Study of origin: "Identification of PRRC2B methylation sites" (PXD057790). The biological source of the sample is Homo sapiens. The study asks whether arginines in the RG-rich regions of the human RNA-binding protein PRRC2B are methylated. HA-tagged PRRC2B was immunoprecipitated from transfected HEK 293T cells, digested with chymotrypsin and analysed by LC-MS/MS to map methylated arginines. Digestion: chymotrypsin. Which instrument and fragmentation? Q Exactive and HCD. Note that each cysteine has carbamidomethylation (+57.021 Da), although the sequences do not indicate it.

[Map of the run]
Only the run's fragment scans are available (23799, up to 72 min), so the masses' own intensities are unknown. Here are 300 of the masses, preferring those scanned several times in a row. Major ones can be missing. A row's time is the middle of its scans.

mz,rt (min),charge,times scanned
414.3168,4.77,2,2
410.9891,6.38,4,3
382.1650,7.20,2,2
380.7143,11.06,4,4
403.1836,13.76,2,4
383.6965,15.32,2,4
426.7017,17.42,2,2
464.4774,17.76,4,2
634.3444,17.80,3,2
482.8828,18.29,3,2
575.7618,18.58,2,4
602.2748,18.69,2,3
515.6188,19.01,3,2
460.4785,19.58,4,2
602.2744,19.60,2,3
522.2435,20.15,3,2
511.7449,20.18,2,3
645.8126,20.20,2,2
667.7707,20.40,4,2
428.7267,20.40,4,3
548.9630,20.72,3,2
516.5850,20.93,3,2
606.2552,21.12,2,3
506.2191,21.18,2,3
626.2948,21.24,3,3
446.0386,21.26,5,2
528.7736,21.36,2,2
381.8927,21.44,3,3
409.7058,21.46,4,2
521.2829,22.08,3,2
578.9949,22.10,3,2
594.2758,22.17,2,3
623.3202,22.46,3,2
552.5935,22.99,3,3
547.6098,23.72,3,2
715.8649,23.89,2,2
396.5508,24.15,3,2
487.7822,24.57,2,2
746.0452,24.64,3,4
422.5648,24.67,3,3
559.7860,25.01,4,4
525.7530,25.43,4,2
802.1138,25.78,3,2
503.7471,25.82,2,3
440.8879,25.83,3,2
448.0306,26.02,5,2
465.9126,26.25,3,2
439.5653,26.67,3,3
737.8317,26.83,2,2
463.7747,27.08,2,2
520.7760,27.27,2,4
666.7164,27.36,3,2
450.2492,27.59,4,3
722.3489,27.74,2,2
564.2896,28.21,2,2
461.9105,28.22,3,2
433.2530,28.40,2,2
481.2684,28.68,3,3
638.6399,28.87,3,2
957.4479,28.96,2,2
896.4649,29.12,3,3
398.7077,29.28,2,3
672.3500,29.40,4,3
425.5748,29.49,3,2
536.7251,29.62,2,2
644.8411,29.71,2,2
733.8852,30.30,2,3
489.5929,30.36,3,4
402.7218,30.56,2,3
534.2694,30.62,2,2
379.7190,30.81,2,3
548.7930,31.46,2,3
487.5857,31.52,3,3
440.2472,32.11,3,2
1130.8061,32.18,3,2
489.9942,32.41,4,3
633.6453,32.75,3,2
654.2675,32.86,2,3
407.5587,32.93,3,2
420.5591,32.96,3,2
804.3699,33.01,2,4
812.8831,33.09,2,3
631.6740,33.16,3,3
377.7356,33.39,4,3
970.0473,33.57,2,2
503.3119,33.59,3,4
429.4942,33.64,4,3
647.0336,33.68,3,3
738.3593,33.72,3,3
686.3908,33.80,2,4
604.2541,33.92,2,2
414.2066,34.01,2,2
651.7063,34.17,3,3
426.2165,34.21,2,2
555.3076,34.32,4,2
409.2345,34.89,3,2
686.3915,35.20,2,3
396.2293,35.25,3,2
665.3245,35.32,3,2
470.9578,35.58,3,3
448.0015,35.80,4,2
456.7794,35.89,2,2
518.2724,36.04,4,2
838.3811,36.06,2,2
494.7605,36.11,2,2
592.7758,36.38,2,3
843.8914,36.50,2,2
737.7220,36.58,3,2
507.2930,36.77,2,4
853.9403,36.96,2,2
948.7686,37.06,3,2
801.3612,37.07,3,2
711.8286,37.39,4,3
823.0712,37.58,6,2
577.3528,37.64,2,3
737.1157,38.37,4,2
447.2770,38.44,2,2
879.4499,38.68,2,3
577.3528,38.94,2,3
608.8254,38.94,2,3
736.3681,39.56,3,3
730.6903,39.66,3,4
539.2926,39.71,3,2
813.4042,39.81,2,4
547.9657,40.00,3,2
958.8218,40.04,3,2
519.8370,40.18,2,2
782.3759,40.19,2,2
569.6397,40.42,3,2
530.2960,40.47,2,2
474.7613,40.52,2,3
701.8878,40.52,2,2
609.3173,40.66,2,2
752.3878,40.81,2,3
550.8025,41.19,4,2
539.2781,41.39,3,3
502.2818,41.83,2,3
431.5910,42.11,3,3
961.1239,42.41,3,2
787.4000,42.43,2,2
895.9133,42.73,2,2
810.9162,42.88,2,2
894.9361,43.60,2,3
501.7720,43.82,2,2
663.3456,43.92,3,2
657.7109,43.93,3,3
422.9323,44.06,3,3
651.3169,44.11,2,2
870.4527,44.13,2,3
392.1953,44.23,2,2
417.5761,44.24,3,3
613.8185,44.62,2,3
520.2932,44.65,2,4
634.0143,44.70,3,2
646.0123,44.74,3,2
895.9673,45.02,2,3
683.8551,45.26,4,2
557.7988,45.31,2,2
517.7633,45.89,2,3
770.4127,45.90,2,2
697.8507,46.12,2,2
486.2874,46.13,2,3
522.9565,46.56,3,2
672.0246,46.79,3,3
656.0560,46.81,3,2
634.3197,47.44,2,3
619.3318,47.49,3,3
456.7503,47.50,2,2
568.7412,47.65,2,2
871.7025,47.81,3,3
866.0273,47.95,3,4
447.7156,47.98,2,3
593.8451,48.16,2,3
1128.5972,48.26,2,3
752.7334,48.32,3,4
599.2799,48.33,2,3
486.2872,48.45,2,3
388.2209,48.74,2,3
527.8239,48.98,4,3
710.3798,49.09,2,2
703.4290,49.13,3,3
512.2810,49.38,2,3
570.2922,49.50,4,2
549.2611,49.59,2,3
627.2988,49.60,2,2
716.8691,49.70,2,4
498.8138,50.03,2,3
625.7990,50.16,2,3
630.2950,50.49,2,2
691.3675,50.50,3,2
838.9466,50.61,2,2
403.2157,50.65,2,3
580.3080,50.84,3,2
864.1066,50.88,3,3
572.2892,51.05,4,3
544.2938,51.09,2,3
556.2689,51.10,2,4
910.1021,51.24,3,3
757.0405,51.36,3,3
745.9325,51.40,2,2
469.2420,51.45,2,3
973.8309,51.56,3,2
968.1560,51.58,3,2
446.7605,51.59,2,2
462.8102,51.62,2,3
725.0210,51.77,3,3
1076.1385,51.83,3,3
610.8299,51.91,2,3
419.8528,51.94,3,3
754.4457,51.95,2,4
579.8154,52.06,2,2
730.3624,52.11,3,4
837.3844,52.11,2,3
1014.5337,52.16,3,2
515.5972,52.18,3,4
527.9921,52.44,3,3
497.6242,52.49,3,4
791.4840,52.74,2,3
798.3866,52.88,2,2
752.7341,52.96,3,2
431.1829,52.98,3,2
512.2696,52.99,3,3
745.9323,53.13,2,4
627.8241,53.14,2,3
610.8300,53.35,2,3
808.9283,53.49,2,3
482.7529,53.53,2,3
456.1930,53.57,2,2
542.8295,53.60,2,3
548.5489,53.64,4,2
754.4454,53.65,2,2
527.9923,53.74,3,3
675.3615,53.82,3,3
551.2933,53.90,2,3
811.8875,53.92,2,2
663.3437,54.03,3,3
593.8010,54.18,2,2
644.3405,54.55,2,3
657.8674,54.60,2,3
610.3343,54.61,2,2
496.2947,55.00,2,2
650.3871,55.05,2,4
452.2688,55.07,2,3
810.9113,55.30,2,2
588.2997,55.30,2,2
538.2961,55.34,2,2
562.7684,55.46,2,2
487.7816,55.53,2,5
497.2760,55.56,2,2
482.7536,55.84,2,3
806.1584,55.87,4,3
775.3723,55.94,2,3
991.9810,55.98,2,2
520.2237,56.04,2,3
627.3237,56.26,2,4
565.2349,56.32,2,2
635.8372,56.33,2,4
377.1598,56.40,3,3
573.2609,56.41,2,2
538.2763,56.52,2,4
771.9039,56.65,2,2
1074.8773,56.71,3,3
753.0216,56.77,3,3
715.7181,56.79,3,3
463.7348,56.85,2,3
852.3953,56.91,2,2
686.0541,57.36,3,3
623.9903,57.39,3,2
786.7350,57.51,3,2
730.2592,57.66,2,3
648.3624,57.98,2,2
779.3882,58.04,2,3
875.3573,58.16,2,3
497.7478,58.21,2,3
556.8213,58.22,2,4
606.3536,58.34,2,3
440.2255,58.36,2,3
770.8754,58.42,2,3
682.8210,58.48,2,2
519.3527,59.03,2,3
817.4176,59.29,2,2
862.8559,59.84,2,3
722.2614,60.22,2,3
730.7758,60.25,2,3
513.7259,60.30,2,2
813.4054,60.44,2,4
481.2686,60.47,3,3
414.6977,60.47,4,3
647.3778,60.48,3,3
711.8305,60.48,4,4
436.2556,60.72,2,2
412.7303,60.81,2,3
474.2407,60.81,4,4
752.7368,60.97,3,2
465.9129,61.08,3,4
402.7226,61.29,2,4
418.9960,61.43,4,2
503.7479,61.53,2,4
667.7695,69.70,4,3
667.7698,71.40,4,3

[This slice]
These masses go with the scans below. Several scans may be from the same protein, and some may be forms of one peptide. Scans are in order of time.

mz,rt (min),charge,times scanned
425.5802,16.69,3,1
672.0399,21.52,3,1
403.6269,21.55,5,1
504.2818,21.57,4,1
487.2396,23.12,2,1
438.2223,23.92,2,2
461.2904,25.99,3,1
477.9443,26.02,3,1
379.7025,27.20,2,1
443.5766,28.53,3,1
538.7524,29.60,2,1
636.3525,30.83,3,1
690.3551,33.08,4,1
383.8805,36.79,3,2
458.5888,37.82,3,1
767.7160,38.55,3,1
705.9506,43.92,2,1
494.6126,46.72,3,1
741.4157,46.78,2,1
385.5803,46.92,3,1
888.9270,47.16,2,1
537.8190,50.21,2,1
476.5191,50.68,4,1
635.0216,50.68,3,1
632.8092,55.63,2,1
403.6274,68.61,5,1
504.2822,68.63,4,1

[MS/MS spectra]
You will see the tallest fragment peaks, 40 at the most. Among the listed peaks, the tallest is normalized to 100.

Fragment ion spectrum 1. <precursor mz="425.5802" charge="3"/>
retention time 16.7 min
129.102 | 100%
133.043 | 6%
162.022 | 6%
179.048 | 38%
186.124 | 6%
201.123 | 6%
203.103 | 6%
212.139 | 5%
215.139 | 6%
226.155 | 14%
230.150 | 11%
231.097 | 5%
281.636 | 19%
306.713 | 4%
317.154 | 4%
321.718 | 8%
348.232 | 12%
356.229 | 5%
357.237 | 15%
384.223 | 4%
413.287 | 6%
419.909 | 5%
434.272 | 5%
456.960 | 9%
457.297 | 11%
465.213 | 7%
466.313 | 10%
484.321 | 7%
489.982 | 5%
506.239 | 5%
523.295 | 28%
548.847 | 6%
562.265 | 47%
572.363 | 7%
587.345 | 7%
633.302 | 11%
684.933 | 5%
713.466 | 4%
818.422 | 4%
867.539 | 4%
Interpreted peaks: 179.048 [y1 +C] | 465.213 [y4 +KSA] | 562.265 [y5 +P] | 281.636 [y5^2] | 633.302 [y6 +A] | 317.154 [y6^2] | 818.422 [y8 +GK] | 523.295 [y10^2 +KV] | 587.345 [y11^2 +K] | 230.150 [b2 +TK] | 321.718 [b6^2] | 713.466 [b7 +A] | 357.237 [b7^2] | 548.847 [b11^2] | 212.139 [b2-H2O] | 348.232 [b7-H2O^2] | 186.124 [int GK] | 226.155 [int PK] | 356.229 [int VGKA] | 384.223 [int APKS] | 413.287 [int KKVG] | 133.043 [Imm-C(cam)]
ID: TKKVGKAPKSAC
Reliability: 99%
Alternative assignments: none found
Source protein: Large ribosomal subunit protein eL34 (RPL34, P49207)

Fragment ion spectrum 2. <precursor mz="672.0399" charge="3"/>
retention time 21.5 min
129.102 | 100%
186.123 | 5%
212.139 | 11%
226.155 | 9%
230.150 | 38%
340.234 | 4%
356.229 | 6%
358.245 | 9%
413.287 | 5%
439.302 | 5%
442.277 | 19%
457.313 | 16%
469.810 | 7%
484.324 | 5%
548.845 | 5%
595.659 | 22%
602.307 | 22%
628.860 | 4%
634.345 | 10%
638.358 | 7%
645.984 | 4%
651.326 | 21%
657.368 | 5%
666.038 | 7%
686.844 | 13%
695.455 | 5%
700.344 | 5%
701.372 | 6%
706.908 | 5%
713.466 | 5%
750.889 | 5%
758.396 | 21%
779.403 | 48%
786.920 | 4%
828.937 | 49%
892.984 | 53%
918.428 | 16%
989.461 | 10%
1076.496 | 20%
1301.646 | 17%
Compared with scan 1, the neutral mass is about 739.38 Da heavier. The peaks in common include scan 1's b2, b7 and b11^2. Moved by the same mass, divided by the ion's charge: that scan's y1 to 918.428 (y8 here), y5 to 1301.646 (y12 here), y5^2 to 651.326 (y12^2 here), y6^2 to 686.844 (y13^2 here), y10^2 to 892.984 (y17^2 here).
Interpreted peaks: 442.277 [y4] | 602.307 [y5 +C] | 701.372 [y6 +V] | 758.396 [y7 +G] | 918.428 [y8 +C] | 989.461 [y9 +A] | 1076.496 [y10 +S] | 1301.646 [y12 +PK] | 651.326 [y12^2] | 686.844 [y13^2 +A] | 750.889 [y14^2 +K] | 779.403 [y15^2 +G] | 828.937 [y16^2 +V] | 892.984 [y17^2 +K] | 595.659 [y17^3] | 638.358 [y18^3 +K] | 230.150 [b2 +TK] | 358.245 [b3 +K] | 457.313 [b4 +V] | 713.466 [b7 +GKA] | 469.810 [b9^2 +PK] | 548.845 [b11^2 +SA] | 628.860 [b12^2 +C] | 657.368 [b13^2 +G] | 706.908 [b14^2 +V] | 786.920 [b15^2 +C] | 212.139 [b2-H2O] | 340.234 [b3-H2O] | 439.302 [b4-H2O] | 695.455 [b7-H2O] | 666.038 [p-H2O^3] | 186.123 [int GK] | 226.155 [int PK] | 356.229 [int VGKA] | 413.287 [int KKVG]
ID: TKKVGKAPKSACGVCPGRL
Reliability: 99%
Alternative assignments: none found
Source protein: Large ribosomal subunit protein eL34 (RPL34, P49207)

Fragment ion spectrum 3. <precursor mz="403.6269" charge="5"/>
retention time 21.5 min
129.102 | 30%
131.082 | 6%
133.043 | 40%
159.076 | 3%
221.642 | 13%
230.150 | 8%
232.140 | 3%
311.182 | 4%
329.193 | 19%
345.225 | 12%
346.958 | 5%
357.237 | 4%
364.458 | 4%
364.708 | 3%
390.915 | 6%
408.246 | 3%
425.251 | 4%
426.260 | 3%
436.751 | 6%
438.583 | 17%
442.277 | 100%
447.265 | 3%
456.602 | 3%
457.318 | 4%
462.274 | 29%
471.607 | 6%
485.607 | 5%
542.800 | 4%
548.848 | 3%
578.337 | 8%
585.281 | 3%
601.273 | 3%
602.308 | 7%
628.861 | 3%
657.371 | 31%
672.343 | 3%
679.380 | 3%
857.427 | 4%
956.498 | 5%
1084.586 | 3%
The same neutral mass as scan 2, in a different charge state and at about the same time. Recurring here: that scan's b2, b4, b11^2, b12^2, b13^2, y4 and y5.
Interpreted peaks: 345.225 [y3 +GRL] | 442.277 [y4 +P] | 221.642 [y4^2] | 602.308 [y5 +C] | 230.150 [b2 +TK] | 457.318 [b4 +KV] | 357.237 [b7^2 +GKA] | 548.848 [b11^2] | 628.861 [b12^2 +C] | 657.371 [b13^2 +G] | 438.583 [b13^3] | 471.607 [b14^3 +V] | 425.251 [y4-NH3] | 585.281 [y5-NH3] | 131.082 [int SA-CO] | 159.076 [int SA] | 311.182 [int PGR] | 601.273 [int PKSACG] | 133.043 [Imm-C(cam)]
ID: TKKVGKAPKSACGVCPGRL
Reliability: 99%
Alternative assignments: none found
Source protein: Large ribosomal subunit protein eL34 (RPL34, P49207)

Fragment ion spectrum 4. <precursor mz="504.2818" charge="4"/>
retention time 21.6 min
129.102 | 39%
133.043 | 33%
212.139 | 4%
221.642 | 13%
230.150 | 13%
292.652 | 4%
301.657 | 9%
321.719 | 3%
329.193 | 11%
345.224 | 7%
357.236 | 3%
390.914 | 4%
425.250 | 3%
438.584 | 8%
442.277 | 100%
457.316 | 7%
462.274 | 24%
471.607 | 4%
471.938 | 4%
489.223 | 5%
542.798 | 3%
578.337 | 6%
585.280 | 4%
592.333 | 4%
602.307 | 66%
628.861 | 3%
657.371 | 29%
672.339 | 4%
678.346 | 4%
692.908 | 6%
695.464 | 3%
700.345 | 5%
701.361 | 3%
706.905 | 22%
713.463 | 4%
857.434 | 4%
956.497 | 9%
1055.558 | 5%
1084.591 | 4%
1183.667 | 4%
The same neutral mass as scan 3, in a different charge state and at about the same time. The peaks in common include that scan's b12^2, b13^2, b13^3, b14^3, y3, y4, y4^2 and y5.
Interpreted peaks: 345.224 [y3 +GRL] | 442.277 [y4 +P] | 221.642 [y4^2] | 602.307 [y5 +C] | 301.657 [y5^2] | 230.150 [b2 +TK] | 457.316 [b4 +KV] | 321.719 [b6^2 +GK] | 713.463 [b7 +A] | 357.236 [b7^2] | 628.861 [b12^2] | 657.371 [b13^2 +G] | 438.584 [b13^3] | 706.905 [b14^2 +V] | 471.607 [b14^3] | 425.250 [y4-NH3] | 585.280 [y5-NH3] | 212.139 [b2-H2O] | 133.043 [Imm-C(cam)] | 471.938 [b14^3 M+1]
ID: TKKVGKAPKSACGVCPGRL
Reliability: 98%
Alternative assignments: none found
Source protein: Large ribosomal subunit protein eL34 (RPL34, P49207)

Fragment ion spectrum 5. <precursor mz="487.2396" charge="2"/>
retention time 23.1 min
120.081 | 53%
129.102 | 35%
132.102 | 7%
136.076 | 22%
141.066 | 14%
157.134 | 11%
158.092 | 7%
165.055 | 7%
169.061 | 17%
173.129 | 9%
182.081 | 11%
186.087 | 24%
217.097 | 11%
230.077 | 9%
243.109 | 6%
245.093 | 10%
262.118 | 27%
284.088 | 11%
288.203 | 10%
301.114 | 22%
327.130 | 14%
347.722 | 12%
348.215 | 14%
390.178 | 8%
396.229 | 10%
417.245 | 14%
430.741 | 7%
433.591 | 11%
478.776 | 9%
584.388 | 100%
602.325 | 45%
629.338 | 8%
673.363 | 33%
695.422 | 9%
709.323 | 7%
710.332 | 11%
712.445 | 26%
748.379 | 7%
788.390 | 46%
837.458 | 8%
Interpreted peaks: 132.102 [y1 +L] | 288.203 [y2 +R] | 417.245 [y3 +E] | 602.325 [y5 +NA] | 673.363 [y6 +A] | 788.390 [y7 +D] | 186.087 [b2 +AN] | 301.114 [b3 +D] | 169.061 [b2-NH3] | 284.088 [b3-NH3] | 158.092 [a2]
ID: ANDANAERL
Reliability: 99%
Alternative assignments: none found
Source protein: 28S rRNA (cytosine(4447)-C(5))-methyltransferase (NOP2, P46087)

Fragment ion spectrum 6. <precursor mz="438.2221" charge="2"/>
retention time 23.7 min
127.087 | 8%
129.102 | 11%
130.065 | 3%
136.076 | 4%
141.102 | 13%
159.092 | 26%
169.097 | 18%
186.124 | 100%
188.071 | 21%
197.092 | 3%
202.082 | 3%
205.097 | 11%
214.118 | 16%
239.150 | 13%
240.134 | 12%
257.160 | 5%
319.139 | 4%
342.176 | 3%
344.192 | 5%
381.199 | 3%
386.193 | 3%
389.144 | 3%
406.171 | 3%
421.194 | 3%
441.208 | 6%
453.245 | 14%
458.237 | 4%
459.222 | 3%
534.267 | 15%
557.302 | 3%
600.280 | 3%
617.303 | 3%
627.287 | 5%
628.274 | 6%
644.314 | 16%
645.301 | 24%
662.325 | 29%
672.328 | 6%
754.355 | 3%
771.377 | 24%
Interpreted peaks: 205.097 [y1 +W] | 319.139 [y2 +N] | 406.171 [y3 +S] | 534.267 [y4 +K] | 662.325 [y5 +Q] | 381.199 [y6^2 +V] | 214.118 [b2 +NV] | 342.176 [b3 +Q] | 557.302 [b5 +KS] | 389.144 [y3-NH3] | 644.314 [y5-H2O] | 645.301 [y5-NH3] | 197.092 [b2-NH3] | 453.245 [b4-NH3] | 186.124 [a2] | 202.082 [int SN] | 257.160 [int QK] | 344.192 [int QKS] | 458.237 [int QKSN] | 159.092 [Imm-W]
ID: NVQKSNW
Reliability: 99%
Alternative assignments: none found

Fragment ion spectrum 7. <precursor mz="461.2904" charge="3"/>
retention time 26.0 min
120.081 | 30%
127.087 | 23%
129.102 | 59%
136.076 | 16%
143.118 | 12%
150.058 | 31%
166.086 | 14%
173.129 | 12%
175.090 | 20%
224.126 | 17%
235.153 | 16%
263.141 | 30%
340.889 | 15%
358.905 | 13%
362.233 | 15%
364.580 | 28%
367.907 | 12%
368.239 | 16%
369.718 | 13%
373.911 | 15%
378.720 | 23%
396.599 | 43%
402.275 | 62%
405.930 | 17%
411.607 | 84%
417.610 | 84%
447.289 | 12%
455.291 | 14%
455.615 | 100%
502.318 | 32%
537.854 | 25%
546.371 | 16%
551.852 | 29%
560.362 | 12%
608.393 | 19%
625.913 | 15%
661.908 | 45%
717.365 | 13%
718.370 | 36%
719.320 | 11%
Interpreted peaks: 150.058 [y1 +M] | 263.141 [y2 +L] | 235.153 [b4^2] | 560.362 [b10^2] | 502.318 [b9-NH3^2] | 551.852 [b10-NH3^2] | 608.393 [b11-NH3^2] | 455.291 [p-H2O^3] | 455.615 [p-NH3^3]
ID: RGVRAVRPKVLM
Reliability: 65%
Alternative assignments: none found
Source protein: Large ribosomal subunit protein eL34 (RPL34, P49207), if the peptide is right

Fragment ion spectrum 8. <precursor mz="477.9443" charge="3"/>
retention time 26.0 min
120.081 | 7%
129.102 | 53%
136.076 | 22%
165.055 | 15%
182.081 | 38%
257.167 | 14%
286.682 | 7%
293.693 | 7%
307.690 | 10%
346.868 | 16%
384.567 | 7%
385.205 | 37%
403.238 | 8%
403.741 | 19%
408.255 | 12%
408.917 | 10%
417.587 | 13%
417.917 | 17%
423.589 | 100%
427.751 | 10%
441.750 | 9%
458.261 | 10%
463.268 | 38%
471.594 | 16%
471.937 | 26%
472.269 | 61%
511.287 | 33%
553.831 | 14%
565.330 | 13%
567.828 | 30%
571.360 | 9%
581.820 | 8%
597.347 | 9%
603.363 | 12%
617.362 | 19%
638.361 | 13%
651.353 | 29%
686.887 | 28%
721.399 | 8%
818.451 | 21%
Interpreted peaks: 182.081 [y1 +Y] | 721.399 [y6] | 818.451 [y7 +P] | 581.820 [y10^2 +SRT] | 638.361 [y11^2 +L] | 257.167 [b4^2] | 307.690 [b5^2 +T] | 441.750 [b8^2 +PGN] | 597.347 [b5-NH3] | 511.287 [b9-NH3^2] | 567.828 [b10-NH3^2] | 617.362 [b11-NH3^2] | 471.937 [p-H2O^3] | 472.269 [p-NH3^3] | 136.076 [Imm-Y]
ID: RLSRTPGNRIVY
Reliability: 99%
Alternative assignments: none found
Source protein: Large ribosomal subunit protein eL34 (RPL34, P49207)

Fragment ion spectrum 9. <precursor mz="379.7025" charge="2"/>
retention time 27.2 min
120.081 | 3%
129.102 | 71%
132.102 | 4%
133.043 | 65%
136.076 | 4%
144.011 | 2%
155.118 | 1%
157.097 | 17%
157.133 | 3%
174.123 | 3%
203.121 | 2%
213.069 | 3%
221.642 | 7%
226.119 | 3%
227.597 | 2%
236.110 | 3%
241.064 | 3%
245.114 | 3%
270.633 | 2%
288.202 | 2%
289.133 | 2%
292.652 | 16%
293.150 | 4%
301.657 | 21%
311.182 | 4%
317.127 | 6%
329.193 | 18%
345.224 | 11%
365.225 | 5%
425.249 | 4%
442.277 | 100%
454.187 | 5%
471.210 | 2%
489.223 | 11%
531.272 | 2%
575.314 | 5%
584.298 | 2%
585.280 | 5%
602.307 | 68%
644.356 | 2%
Relative to scan 4, this peptide measures about 1255.71 Da lighter. The peaks in common include that scan's y3, y4, y4^2, y5 and y5^2.
Interpreted peaks: 132.102 [y1 +L] | 288.202 [y2 +R] | 345.224 [y3 +G] | 442.277 [y4 +P] | 221.642 [y4^2] | 602.307 [y5 +C] | 301.657 [y5^2] | 157.097 [b2 +GV] | 317.127 [b3 +C] | 425.249 [y4-NH3] | 585.280 [y5-NH3] | 129.102 [a2] | 289.133 [a3] | 311.182 [int PGR] | 471.210 [int CPGR] | 133.043 [Imm-C(cam)]
ID: GVCPGRL
Reliability: 99%
Alternative assignments: none found
Source protein: Large ribosomal subunit protein eL34 (RPL34, P49207)

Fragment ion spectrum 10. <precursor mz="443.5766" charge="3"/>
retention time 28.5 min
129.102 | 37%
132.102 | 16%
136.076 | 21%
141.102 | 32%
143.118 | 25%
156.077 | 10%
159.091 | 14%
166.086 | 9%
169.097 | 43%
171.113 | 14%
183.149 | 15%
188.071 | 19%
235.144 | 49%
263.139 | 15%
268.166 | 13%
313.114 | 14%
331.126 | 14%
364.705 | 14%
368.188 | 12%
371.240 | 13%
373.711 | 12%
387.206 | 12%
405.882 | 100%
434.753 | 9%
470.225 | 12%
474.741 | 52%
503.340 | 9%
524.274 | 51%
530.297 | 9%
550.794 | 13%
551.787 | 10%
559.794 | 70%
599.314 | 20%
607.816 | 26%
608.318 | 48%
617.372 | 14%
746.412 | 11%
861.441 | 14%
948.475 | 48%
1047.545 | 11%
Interpreted peaks: 132.102 [y1 +L] | 617.372 [y5] | 746.412 [y6 +E] | 373.711 [y6^2] | 861.441 [y7 +D] | 948.475 [y8 +S] | 474.741 [y8^2] | 1047.545 [y9 +V] | 524.274 [y9^2] | 559.794 [y10^2 +A] | 608.318 [y11^2 +P] | 405.882 [y11^3] | 599.314 [b11^2] | 364.705 [y6-H2O^2] | 183.149 [a2] | 141.102 [int PA-CO] | 143.118 [int AV-CO] | 169.097 [int PA] | 171.113 [int AV] | 268.166 [int PAV] | 313.114 [int ENS-H2O] | 331.126 [int ENS] | 470.225 [int PAVSD]
ID: LPAVSDENSKRL
Reliability: 99%
Alternative assignments: none found
Source protein: 28S rRNA (cytosine(4447)-C(5))-methyltransferase (NOP2, P46087)

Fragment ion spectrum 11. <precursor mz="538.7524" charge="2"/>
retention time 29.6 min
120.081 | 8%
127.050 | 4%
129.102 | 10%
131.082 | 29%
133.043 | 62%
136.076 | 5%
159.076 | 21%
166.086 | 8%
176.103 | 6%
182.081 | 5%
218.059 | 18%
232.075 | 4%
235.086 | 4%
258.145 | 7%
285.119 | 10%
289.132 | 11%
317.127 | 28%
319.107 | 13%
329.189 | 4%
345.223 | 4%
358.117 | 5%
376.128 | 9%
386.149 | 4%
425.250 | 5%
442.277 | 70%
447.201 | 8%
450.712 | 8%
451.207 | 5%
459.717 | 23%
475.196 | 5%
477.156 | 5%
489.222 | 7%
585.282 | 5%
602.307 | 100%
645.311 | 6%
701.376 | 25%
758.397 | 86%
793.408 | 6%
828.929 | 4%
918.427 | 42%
Against scan 9, the neutral mass is about 318.10 Da heavier. Recurring here: scan 9's y3, y4 and y5. Shifted by that mass: scan 9's b2 to 475.196 (b5 here).
Interpreted peaks: 345.223 [y3 +GRL] | 442.277 [y4 +P] | 602.307 [y5 +C] | 701.376 [y6 +V] | 758.397 [y7 +G] | 918.427 [y8 +C] | 459.717 [y8^2] | 159.076 [b2 +SA] | 319.107 [b3 +C] | 376.128 [b4 +G] | 475.196 [b5 +V] | 425.250 [y4-NH3] | 585.282 [y5-NH3] | 451.207 [y8-NH3^2] | 358.117 [b4-H2O] | 131.082 [a2] | 447.201 [a5] | 218.059 [int CG] | 232.075 [int AC] | 317.127 [int CGV] | 477.156 [int CGVC] | 133.043 [Imm-C(cam)]
ID: SACGVCPGRL
Reliability: 99%
Alternative assignments: none found
Source protein: Large ribosomal subunit protein eL34 (RPL34, P49207)

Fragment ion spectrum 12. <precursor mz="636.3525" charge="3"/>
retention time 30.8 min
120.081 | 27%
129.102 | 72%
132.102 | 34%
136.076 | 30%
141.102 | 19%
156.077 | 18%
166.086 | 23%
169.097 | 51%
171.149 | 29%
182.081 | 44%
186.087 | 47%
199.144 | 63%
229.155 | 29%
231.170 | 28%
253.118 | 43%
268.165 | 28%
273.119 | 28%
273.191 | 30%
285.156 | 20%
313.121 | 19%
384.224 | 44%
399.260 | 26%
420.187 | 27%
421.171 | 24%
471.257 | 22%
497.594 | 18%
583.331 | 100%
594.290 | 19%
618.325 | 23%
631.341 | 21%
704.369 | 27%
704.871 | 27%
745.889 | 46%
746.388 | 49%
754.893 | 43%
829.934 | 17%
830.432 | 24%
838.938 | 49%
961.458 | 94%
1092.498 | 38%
Interpreted peaks: 132.102 [y1 +L] | 231.170 [y2 +V] | 399.260 [y4 +PA] | 583.331 [b5] | 704.369 [b13^2] | 754.893 [b14^2 +T] | 838.938 [b16^2 +PA] | 631.341 [b12-H2O^2] | 745.889 [b14-H2O^2] | 746.388 [b14-NH3^2] | 829.934 [b16-H2O^2] | 830.432 [b16-NH3^2] | 268.165 [int PAV] | 384.224 [int PKGT] | 704.871 [b13^2 M+1]
ID: LRQNAPPKGTDTQTPAVL
Reliability: 90%
Alternative assignments: none found
Source protein: 28S rRNA (cytosine(4447)-C(5))-methyltransferase (NOP2, P46087)

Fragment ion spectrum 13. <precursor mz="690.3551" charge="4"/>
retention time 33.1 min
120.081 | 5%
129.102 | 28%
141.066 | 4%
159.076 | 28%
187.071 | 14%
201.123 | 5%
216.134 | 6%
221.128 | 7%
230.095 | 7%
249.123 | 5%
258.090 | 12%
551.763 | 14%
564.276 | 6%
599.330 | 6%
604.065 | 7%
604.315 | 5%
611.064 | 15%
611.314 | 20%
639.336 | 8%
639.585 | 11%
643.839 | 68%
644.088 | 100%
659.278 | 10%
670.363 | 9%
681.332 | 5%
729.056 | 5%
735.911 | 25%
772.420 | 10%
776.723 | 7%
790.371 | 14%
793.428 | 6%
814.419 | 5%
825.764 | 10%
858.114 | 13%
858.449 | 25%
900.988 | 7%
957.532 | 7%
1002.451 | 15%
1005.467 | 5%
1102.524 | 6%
Interpreted peaks: 735.911 [y13^2] | 793.428 [y14^2 +D] | 900.988 [y16^2 +SK] | 957.532 [y17^2 +I] | 772.420 [y22^3] | 825.764 [y23^3 +C] | 858.114 [y24^3 +P] | 643.839 [y24^4] | 187.071 [b2 +DA] | 159.076 [a2] | 644.088 [y24^4 M+1] | 858.449 [y24^3 M+1]
ID: DAPCSGTGVISKDPAVKTNKDEKDIL
Reliability: 90%
Alternative assignments: none found
Source protein: 28S rRNA (cytosine(4447)-C(5))-methyltransferase (NOP2, P46087)

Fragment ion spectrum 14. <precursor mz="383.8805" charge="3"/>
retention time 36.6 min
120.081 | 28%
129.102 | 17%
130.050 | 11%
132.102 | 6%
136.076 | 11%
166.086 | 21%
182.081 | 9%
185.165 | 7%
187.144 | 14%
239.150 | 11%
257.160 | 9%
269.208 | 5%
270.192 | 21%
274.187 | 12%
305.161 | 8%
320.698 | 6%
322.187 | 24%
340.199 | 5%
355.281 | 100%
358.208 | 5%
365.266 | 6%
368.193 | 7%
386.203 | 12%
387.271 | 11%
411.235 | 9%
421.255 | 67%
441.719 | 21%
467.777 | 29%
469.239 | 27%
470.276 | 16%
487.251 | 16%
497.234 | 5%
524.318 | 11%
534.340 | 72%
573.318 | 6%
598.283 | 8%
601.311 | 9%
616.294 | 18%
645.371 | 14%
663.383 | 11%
Interpreted peaks: 166.086 [y1 +F] | 322.187 [y2 +R] | 421.255 [y3 +V] | 534.340 [y4 +L] | 663.383 [y5 +E] | 257.160 [b3 +KGA] | 386.203 [b4 +E] | 487.251 [b5 +T] | 616.294 [b6 +E] | 305.161 [y2-NH3] | 645.371 [y5-H2O] | 239.150 [b3-H2O] | 120.081 [b3-H2O^2] | 368.193 [b4-H2O] | 469.239 [b5-H2O] | 598.283 [b6-H2O] | 358.208 [a4]
ID: KGAETELVRF
Reliability: 99%
Alternative assignments: none found
Source protein: 28S rRNA (cytosine(4447)-C(5))-methyltransferase (NOP2, P46087)

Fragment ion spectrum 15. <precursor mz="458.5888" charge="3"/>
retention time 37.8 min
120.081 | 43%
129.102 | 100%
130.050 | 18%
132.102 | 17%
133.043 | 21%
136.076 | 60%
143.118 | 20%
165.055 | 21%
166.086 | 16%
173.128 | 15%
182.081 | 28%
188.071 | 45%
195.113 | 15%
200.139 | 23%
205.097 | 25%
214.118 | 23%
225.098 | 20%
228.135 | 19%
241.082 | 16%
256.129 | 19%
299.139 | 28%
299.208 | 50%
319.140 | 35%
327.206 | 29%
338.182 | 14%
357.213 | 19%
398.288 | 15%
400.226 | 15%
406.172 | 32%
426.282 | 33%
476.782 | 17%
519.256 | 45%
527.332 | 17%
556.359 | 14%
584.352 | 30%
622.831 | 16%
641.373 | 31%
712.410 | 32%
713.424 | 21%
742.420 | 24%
Interpreted peaks: 182.081 [y1 +Y] | 319.140 [y2 +H] | 406.172 [y3 +S] | 519.256 [y4 +I] | 426.282 [b4] | 527.332 [b5 +T] | 641.373 [b6 +N] | 742.420 [b7 +T] | 398.288 [a4] | 338.182 [int ISH] | 136.076 [Imm-Y]
ID: RLGVTNTIISHY
Reliability: 99%
Alternative assignments: none found
Source protein: 28S rRNA (cytosine(4447)-C(5))-methyltransferase (NOP2, P46087)

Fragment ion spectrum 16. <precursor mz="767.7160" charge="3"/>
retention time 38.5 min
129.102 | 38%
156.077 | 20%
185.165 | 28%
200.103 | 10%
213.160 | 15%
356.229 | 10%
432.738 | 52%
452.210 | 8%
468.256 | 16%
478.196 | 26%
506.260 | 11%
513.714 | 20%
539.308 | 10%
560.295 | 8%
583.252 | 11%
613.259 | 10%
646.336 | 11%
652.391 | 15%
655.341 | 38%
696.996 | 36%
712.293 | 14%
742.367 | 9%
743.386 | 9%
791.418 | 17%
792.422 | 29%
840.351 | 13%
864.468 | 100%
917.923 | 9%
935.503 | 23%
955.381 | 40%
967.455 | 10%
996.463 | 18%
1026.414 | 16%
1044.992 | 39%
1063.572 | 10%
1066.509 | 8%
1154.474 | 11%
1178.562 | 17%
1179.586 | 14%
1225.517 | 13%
Interpreted peaks: 156.077 [y1 +H] | 539.308 [y4 +QRV] | 652.391 [y5 +L] | 864.468 [y7 +PD] | 432.738 [y7^2] | 935.503 [y8 +A] | 468.256 [y8^2] | 1063.572 [y9 +Q] | 996.463 [y18^2] | 1044.992 [y19^2 +P] | 696.996 [y19^3] | 213.160 [b2 +VL] | 185.165 [a2] | 200.103 [int AQ] | 452.210 [int PPAGE] | 583.252 [int PPAGEM]
ID: VLPPAGEMEQDAQAPDLQRVH
Reliability: 90%
Alternative assignments: none found
Source protein: 28S rRNA (cytosine(4447)-C(5))-methyltransferase (NOP2, P46087)

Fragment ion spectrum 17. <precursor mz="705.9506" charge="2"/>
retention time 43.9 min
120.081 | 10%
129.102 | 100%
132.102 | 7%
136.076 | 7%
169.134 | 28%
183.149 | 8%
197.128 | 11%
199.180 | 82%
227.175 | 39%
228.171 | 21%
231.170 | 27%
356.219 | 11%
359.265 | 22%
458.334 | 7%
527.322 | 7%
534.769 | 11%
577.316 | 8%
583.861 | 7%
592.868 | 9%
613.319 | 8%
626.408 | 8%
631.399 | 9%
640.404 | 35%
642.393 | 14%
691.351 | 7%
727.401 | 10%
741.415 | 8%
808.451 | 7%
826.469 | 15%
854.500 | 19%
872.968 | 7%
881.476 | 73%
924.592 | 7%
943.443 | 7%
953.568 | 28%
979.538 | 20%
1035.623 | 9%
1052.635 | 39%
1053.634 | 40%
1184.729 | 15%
Interpreted peaks: 132.102 [y1 +L] | 231.170 [y2 +V] | 359.265 [y3 +K] | 458.334 [y4 +V] | 1184.729 [y10] | 592.868 [y10^2] | 227.175 [b2 +LI] | 356.219 [b3 +E] | 613.319 [b5 +EQ] | 741.415 [b6 +K] | 854.500 [b7 +I] | 953.568 [b8 +V] | 1052.635 [b9 +V] | 640.404 [b11^2 +KV] | 583.861 [y10-H2O^2] | 631.399 [b11-H2O^2] | 199.180 [a2] | 228.171 [int VK] | 1053.634 [b9 M+1]
ID: LIEEQKIVVKVL
Reliability: 99%
Alternative assignments: none found
Source protein: Large ribosomal subunit protein eL34 (RPL34, P49207)

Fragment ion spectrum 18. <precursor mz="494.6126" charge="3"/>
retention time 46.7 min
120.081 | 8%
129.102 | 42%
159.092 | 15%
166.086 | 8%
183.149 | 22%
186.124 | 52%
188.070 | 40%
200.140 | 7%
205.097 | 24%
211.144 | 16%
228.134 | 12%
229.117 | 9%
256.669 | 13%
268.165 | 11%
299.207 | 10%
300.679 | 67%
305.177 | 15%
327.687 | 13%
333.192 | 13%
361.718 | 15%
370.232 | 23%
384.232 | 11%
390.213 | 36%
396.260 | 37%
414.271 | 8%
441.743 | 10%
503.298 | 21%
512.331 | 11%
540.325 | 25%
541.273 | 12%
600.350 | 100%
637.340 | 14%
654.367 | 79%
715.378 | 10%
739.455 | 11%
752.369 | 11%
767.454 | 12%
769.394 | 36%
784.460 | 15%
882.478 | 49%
Interpreted peaks: 205.097 [y1 +W] | 333.192 [y2 +K] | 390.213 [y3 +G] | 503.298 [y4 +L] | 600.350 [y5 +P] | 300.679 [y5^2] | 715.378 [y6 +D] | 228.134 [b2 +IN] | 384.232 [b3 +R] | 540.325 [b5 +GV] | 654.367 [b6 +N] | 327.687 [b6^2] | 767.454 [b7 +L] | 882.478 [b8 +D] | 441.743 [b8^2] | 637.340 [b6-NH3] | 200.140 [a2] | 512.331 [a5] | 739.455 [a7] | 183.149 [int PL-CO] | 186.124 [int GK] | 211.144 [int PL] | 229.117 [int LD] | 268.165 [int PLG] | 299.207 [int LGK] | 396.260 [int PLGK] | 159.092 [Imm-W]
ID: INRGVNLDPLGKW
Reliability: 99%
Alternative assignments: none found
Source protein: 28S rRNA (cytosine(4447)-C(5))-methyltransferase (NOP2, P46087)

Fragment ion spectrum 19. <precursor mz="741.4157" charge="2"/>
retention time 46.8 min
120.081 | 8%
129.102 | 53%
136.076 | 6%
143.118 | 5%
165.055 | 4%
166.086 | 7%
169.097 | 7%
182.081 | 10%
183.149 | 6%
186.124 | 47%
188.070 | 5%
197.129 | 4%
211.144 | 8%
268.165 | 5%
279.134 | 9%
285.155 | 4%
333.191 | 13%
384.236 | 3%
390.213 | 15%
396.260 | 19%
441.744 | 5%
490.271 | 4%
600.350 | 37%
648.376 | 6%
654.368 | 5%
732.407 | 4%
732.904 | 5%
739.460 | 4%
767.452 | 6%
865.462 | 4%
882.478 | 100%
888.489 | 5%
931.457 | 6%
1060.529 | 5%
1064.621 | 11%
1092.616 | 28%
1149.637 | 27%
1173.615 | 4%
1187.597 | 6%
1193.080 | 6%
Same neutral mass as scan 18, at another charge and at about the same time. Shared peaks include scan 18's b3, b6, b7, b8, b8^2, y2, y3 and y5.
Interpreted peaks: 333.191 [y2 +KW] | 390.213 [y3 +G] | 600.350 [y5 +PL] | 384.236 [b3 +INR] | 654.368 [b6 +GVN] | 767.452 [b7 +L] | 882.478 [b8 +D] | 441.744 [b8^2] | 490.271 [b9^2 +P] | 1092.616 [b10 +L] | 1149.637 [b11 +G] | 739.460 [a7] | 1064.621 [a10] | 732.407 [p-H2O^2] | 732.904 [p-NH3^2] | 183.149 [int PL-CO] | 186.124 [int GK] | 211.144 [int PL] | 268.165 [int PLG] | 396.260 [int PLGK]
ID: INRGVNLDPLGKW
Reliability: 99%
Alternative assignments: none found
Source protein: 28S rRNA (cytosine(4447)-C(5))-methyltransferase (NOP2, P46087)

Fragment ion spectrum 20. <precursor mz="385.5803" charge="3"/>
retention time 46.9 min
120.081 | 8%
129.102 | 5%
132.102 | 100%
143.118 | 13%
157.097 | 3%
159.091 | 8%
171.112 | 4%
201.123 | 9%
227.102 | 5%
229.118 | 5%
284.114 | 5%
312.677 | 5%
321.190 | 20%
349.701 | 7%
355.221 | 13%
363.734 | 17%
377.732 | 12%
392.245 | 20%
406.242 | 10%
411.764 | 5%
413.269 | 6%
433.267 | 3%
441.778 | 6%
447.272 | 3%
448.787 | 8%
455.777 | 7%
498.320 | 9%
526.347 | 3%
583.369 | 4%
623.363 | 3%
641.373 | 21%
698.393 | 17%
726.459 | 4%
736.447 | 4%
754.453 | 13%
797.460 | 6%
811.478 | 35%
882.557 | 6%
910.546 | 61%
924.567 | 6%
Interpreted peaks: 132.102 [y1 +L] | 526.347 [b4] | 641.373 [b5 +D] | 321.190 [b5^2] | 754.453 [b6 +I] | 377.732 [b6^2] | 910.546 [b8 +VG] | 455.777 [b8^2] | 623.363 [b5-H2O] | 312.677 [b5-NH3^2] | 736.447 [b6-H2O] | 726.459 [a6] | 882.557 [a8] | 129.102 [int VG-CO] | 143.118 [int GI-CO] | 157.097 [int VG] | 171.112 [int GI] | 201.123 [int DI-CO] | 229.118 [int DI]
ID: KRIQDIVGIL
Reliability: 95%
Alternative assignments: none found
Source protein: 28S rRNA (cytosine(4447)-C(5))-methyltransferase (NOP2, P46087)

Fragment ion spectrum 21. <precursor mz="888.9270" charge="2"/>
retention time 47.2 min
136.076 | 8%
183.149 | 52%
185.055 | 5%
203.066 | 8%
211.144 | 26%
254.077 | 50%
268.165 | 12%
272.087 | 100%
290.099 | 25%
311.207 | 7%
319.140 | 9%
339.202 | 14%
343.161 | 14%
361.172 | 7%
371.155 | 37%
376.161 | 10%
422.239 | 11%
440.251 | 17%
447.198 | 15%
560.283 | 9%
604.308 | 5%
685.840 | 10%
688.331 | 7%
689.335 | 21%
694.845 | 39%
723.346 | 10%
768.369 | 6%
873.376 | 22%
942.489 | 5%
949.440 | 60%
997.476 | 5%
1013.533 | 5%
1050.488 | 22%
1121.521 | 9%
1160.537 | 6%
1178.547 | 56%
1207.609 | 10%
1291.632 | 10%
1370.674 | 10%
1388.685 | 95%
Interpreted peaks: 319.140 [y2 +HY] | 376.161 [y3 +G] | 447.198 [y4 +A] | 560.283 [y5 +L] | 723.346 [y6 +Y] | 949.440 [y8 +PE] | 1050.488 [y9 +T] | 1121.521 [y10 +A] | 1178.547 [y11 +G] | 1291.632 [y12 +I] | 1388.685 [y13 +P] | 694.845 [y13^2] | 203.066 [b2 +DS] | 290.099 [b3 +S] | 1160.537 [y11-H2O] | 1370.674 [y13-H2O] | 685.840 [y13-H2O^2] | 185.055 [b2-H2O] | 272.087 [b3-H2O] | 371.155 [b4-H2O] | 183.149 [int PI-CO] | 211.144 [int PI] | 268.165 [int PIG] | 339.202 [int PIGA] | 440.251 [int PIGAT] | 136.076 [Imm-Y]
ID: DSSVPIGATPEYLAGHY
Reliability: 99%
Alternative assignments: none found
Source protein: 28S rRNA (cytosine(4447)-C(5))-methyltransferase (NOP2, P46087)

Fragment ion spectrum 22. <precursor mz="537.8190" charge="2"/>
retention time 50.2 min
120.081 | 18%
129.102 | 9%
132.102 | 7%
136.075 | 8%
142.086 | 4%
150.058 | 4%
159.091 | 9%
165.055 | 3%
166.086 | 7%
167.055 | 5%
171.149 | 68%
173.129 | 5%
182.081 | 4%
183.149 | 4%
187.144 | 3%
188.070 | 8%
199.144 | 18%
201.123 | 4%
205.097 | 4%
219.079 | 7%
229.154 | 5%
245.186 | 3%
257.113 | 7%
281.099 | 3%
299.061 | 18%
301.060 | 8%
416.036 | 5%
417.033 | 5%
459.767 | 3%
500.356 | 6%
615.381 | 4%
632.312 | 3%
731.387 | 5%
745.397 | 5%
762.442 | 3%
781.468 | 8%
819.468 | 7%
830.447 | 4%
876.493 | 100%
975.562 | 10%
Interpreted peaks: 132.102 [y1 +L] | 245.186 [y2 +L] | 500.356 [y4 +RV] | 615.381 [y5 +D] | 762.442 [y6 +F] | 819.468 [y7 +G] | 876.493 [y8 +G] | 975.562 [y9 +V] | 199.144 [b2 +VV] | 731.387 [b7] | 830.447 [b8 +V] | 171.149 [a2] | 205.097 [int GF] | 120.081 [Imm-F]
ID: VVGGFDRVLL
Reliability: 99%
Alternative assignments: none found
Source protein: 28S rRNA (cytosine(4447)-C(5))-methyltransferase (NOP2, P46087)

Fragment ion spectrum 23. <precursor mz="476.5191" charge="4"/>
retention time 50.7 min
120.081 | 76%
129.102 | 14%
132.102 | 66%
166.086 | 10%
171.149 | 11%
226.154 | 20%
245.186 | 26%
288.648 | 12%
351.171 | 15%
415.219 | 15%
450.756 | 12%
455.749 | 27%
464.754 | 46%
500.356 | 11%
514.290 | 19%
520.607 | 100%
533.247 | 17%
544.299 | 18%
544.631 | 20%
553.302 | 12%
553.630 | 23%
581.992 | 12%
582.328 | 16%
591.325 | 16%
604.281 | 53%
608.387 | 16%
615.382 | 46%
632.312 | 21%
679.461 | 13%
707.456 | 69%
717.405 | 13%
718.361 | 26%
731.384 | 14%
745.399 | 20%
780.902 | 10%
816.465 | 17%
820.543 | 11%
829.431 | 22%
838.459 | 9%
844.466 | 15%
Compared with scan 22, this peptide measures about 828.42 Da heavier. Shared peaks include that scan's y1, y2, y4 and y5.
Interpreted peaks: 132.102 [y1 +L] | 245.186 [y2 +L] | 500.356 [y4 +RV] | 615.382 [y5 +D] | 604.281 [b5] | 351.171 [b6^2 +P] | 829.431 [b7 +K] | 415.219 [b7^2] | 464.754 [b8^2 +V] | 514.290 [b9^2 +V] | 520.607 [b14^3] | 553.630 [b15^3 +V] | 591.325 [b16^3 +L] | 455.749 [b8-H2O^2] | 226.154 [int PK] | 120.081 [Imm-F]
ID: DGRQFPKVVGGFDRVLL
Reliability: 99%
Alternative assignments: none found
Source protein: 28S rRNA (cytosine(4447)-C(5))-methyltransferase (NOP2, P46087)

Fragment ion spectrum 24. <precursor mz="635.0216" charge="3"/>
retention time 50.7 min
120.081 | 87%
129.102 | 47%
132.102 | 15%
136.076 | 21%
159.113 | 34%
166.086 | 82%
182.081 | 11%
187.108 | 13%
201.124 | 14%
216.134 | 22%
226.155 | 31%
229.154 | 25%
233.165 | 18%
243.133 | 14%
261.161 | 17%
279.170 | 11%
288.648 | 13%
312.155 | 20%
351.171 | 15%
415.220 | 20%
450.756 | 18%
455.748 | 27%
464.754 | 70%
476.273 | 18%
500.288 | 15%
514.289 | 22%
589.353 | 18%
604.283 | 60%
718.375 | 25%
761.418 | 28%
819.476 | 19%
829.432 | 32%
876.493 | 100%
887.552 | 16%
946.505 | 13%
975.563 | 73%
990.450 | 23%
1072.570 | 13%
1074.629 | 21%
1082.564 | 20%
The same neutral mass as scan 23, at another charge and at about the same time. The peaks in common include that scan's b5, b6^2, b7, b7^2, b8^2, b9^2 and y1.
Interpreted peaks: 132.102 [y1 +L] | 819.476 [y7] | 876.493 [y8 +G] | 975.563 [y9 +V] | 1074.629 [y10 +V] | 604.283 [b5] | 351.171 [b6^2 +P] | 829.432 [b7 +K] | 415.220 [b7^2] | 464.754 [b8^2 +V] | 514.289 [b9^2 +V] | 455.748 [b8-H2O^2] | 226.155 [int PK] | 120.081 [Imm-F]
ID: DGRQFPKVVGGFDRVLL
Reliability: 90%
Alternative assignments: none found
Source protein: 28S rRNA (cytosine(4447)-C(5))-methyltransferase (NOP2, P46087)

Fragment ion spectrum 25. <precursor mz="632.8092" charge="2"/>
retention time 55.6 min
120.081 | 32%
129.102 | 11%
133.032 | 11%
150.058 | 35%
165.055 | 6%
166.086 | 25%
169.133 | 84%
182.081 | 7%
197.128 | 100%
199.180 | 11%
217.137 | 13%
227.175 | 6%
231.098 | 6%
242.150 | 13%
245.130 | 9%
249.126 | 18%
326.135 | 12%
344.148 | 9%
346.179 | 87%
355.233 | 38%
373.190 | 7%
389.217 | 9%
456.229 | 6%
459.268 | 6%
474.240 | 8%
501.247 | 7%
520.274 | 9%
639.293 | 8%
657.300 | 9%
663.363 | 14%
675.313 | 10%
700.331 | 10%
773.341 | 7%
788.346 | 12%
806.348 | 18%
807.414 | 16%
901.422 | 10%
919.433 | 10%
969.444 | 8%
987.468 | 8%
Interpreted peaks: 150.058 [y1 +M] | 249.126 [y2 +V] | 346.179 [y3 +P] | 459.268 [y4 +L] | 245.130 [b2 +ML] | 373.190 [b3 +Q] | 501.247 [b5 +GA] | 675.313 [b7 +SS] | 806.348 [b8 +M] | 919.433 [b9 +L] | 657.300 [b7-H2O] | 788.346 [b8-H2O] | 901.422 [b9-H2O] | 217.137 [a2]
ID: MLQGASSMLPVM
Reliability: 99%
Alternative assignments: none found
Source protein: 28S rRNA (cytosine(4447)-C(5))-methyltransferase (NOP2, P46087)

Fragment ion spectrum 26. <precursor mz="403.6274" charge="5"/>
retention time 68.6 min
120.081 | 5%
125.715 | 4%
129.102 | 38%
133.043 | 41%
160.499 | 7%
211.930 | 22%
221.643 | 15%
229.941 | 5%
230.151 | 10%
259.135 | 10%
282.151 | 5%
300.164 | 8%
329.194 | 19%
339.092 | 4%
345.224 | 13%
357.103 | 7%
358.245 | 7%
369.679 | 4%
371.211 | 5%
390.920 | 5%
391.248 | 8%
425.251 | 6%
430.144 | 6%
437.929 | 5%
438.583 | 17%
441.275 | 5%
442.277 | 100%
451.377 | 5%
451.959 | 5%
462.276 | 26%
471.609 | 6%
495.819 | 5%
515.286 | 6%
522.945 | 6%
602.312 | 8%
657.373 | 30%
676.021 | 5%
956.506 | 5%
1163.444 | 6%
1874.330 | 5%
Same precursor as scan 3, but 47 min later. The peaks in common include that scan's b2, b13^2, b13^3, b14^3, y3, y4, y4^2 and y5.
Interpreted peaks: 345.224 [y3 +GRL] | 442.277 [y4 +P] | 221.643 [y4^2] | 602.312 [y5 +C] | 230.151 [b2 +TK] | 358.245 [b3 +K] | 657.373 [b13^2] | 438.583 [b13^3] | 471.609 [b14^3 +V] | 425.251 [y4-NH3] | 133.043 [Imm-C(cam)]
ID: TKKVGKAPKSACGVCPGRL
Reliability: 90%
Alternative assignments: none found
Source protein: Large ribosomal subunit protein eL34 (RPL34, P49207)

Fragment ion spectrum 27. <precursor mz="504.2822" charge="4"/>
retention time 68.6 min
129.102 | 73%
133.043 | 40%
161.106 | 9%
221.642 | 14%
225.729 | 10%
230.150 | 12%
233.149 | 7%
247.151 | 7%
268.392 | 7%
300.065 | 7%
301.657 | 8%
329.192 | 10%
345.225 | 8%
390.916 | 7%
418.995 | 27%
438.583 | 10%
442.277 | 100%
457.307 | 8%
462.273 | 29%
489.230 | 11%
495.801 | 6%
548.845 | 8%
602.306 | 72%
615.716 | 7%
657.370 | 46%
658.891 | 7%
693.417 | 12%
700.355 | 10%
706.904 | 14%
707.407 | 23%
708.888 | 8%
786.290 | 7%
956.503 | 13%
Same neutral mass as scan 26, at another charge and at about the same time. Recurring here: scan 26's b2, b13^2, b13^3, y3, y4, y4^2 and y5.
Interpreted peaks: 345.225 [y3 +GRL] | 442.277 [y4 +P] | 221.642 [y4^2] | 602.306 [y5 +C] | 301.657 [y5^2] | 230.150 [b2 +TK] | 548.845 [b11^2] | 657.370 [b13^2 +CG] | 438.583 [b13^3] | 706.904 [b14^2 +V] | 133.043 [Imm-C(cam)]
ID: TKKVGKAPKSACGVCPGRL
Reliability: 90%
Alternative assignments: none found
Source protein: Large ribosomal subunit protein eL34 (RPL34, P49207)

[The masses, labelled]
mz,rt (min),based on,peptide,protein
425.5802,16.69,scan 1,TKKVGKAPKSAC,RPL34
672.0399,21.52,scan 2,TKKVGKAPKSACGVCPGRL,RPL34
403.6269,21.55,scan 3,TKKVGKAPKSACGVCPGRL,RPL34
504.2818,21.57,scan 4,TKKVGKAPKSACGVCPGRL,RPL34
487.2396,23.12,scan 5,ANDANAERL,NOP2
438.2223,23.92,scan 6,NVQKSNW,-
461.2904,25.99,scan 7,RGVRAVRPKVLM (uncertain),"RPL34, if the peptide is right"
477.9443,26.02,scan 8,RLSRTPGNRIVY,RPL34
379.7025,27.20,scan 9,GVCPGRL,RPL34
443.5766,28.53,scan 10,LPAVSDENSKRL,NOP2
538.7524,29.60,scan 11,SACGVCPGRL,RPL34
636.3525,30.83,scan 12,LRQNAPPKGTDTQTPAVL,NOP2
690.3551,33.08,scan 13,DAPCSGTGVISKDPAVKTNKDEKDIL,NOP2
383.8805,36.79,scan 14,KGAETELVRF,NOP2
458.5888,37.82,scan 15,RLGVTNTIISHY,NOP2
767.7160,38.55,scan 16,VLPPAGEMEQDAQAPDLQRVH,NOP2
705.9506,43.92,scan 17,LIEEQKIVVKVL,RPL34
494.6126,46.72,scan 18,INRGVNLDPLGKW,NOP2
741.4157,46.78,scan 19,INRGVNLDPLGKW,NOP2
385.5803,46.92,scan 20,KRIQDIVGIL,NOP2
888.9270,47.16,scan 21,DSSVPIGATPEYLAGHY,NOP2
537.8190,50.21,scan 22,VVGGFDRVLL,NOP2
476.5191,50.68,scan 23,DGRQFPKVVGGFDRVLL,NOP2
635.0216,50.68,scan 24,DGRQFPKVVGGFDRVLL,NOP2
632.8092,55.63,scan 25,MLQGASSMLPVM,NOP2
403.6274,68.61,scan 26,TKKVGKAPKSACGVCPGRL,RPL34
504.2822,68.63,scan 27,TKKVGKAPKSACGVCPGRL,RPL34

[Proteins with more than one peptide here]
- Scans 1, 2, 3, 4, 8, 9, 11, 17, 26 and 27: 6 peptides of Large ribosomal subunit protein eL34 (RPL34, P49207). These scans cover residues 21-32, 35-53 and 96-107 of its 117 residues. Scan 7 may belong here too.
- Scans 5, 10, 12, 13, 14, 15, 16, 18, 19, 20, 21, 22, 23, 24 and 25: 13 peptides of 28S rRNA (cytosine(4447)-C(5))-methyltransferase (NOP2, P46087). These scans cover residues 22-43, 220-250, 329-341, 350-378, 414-422, 431-485 and 714-731 of its 812 residues.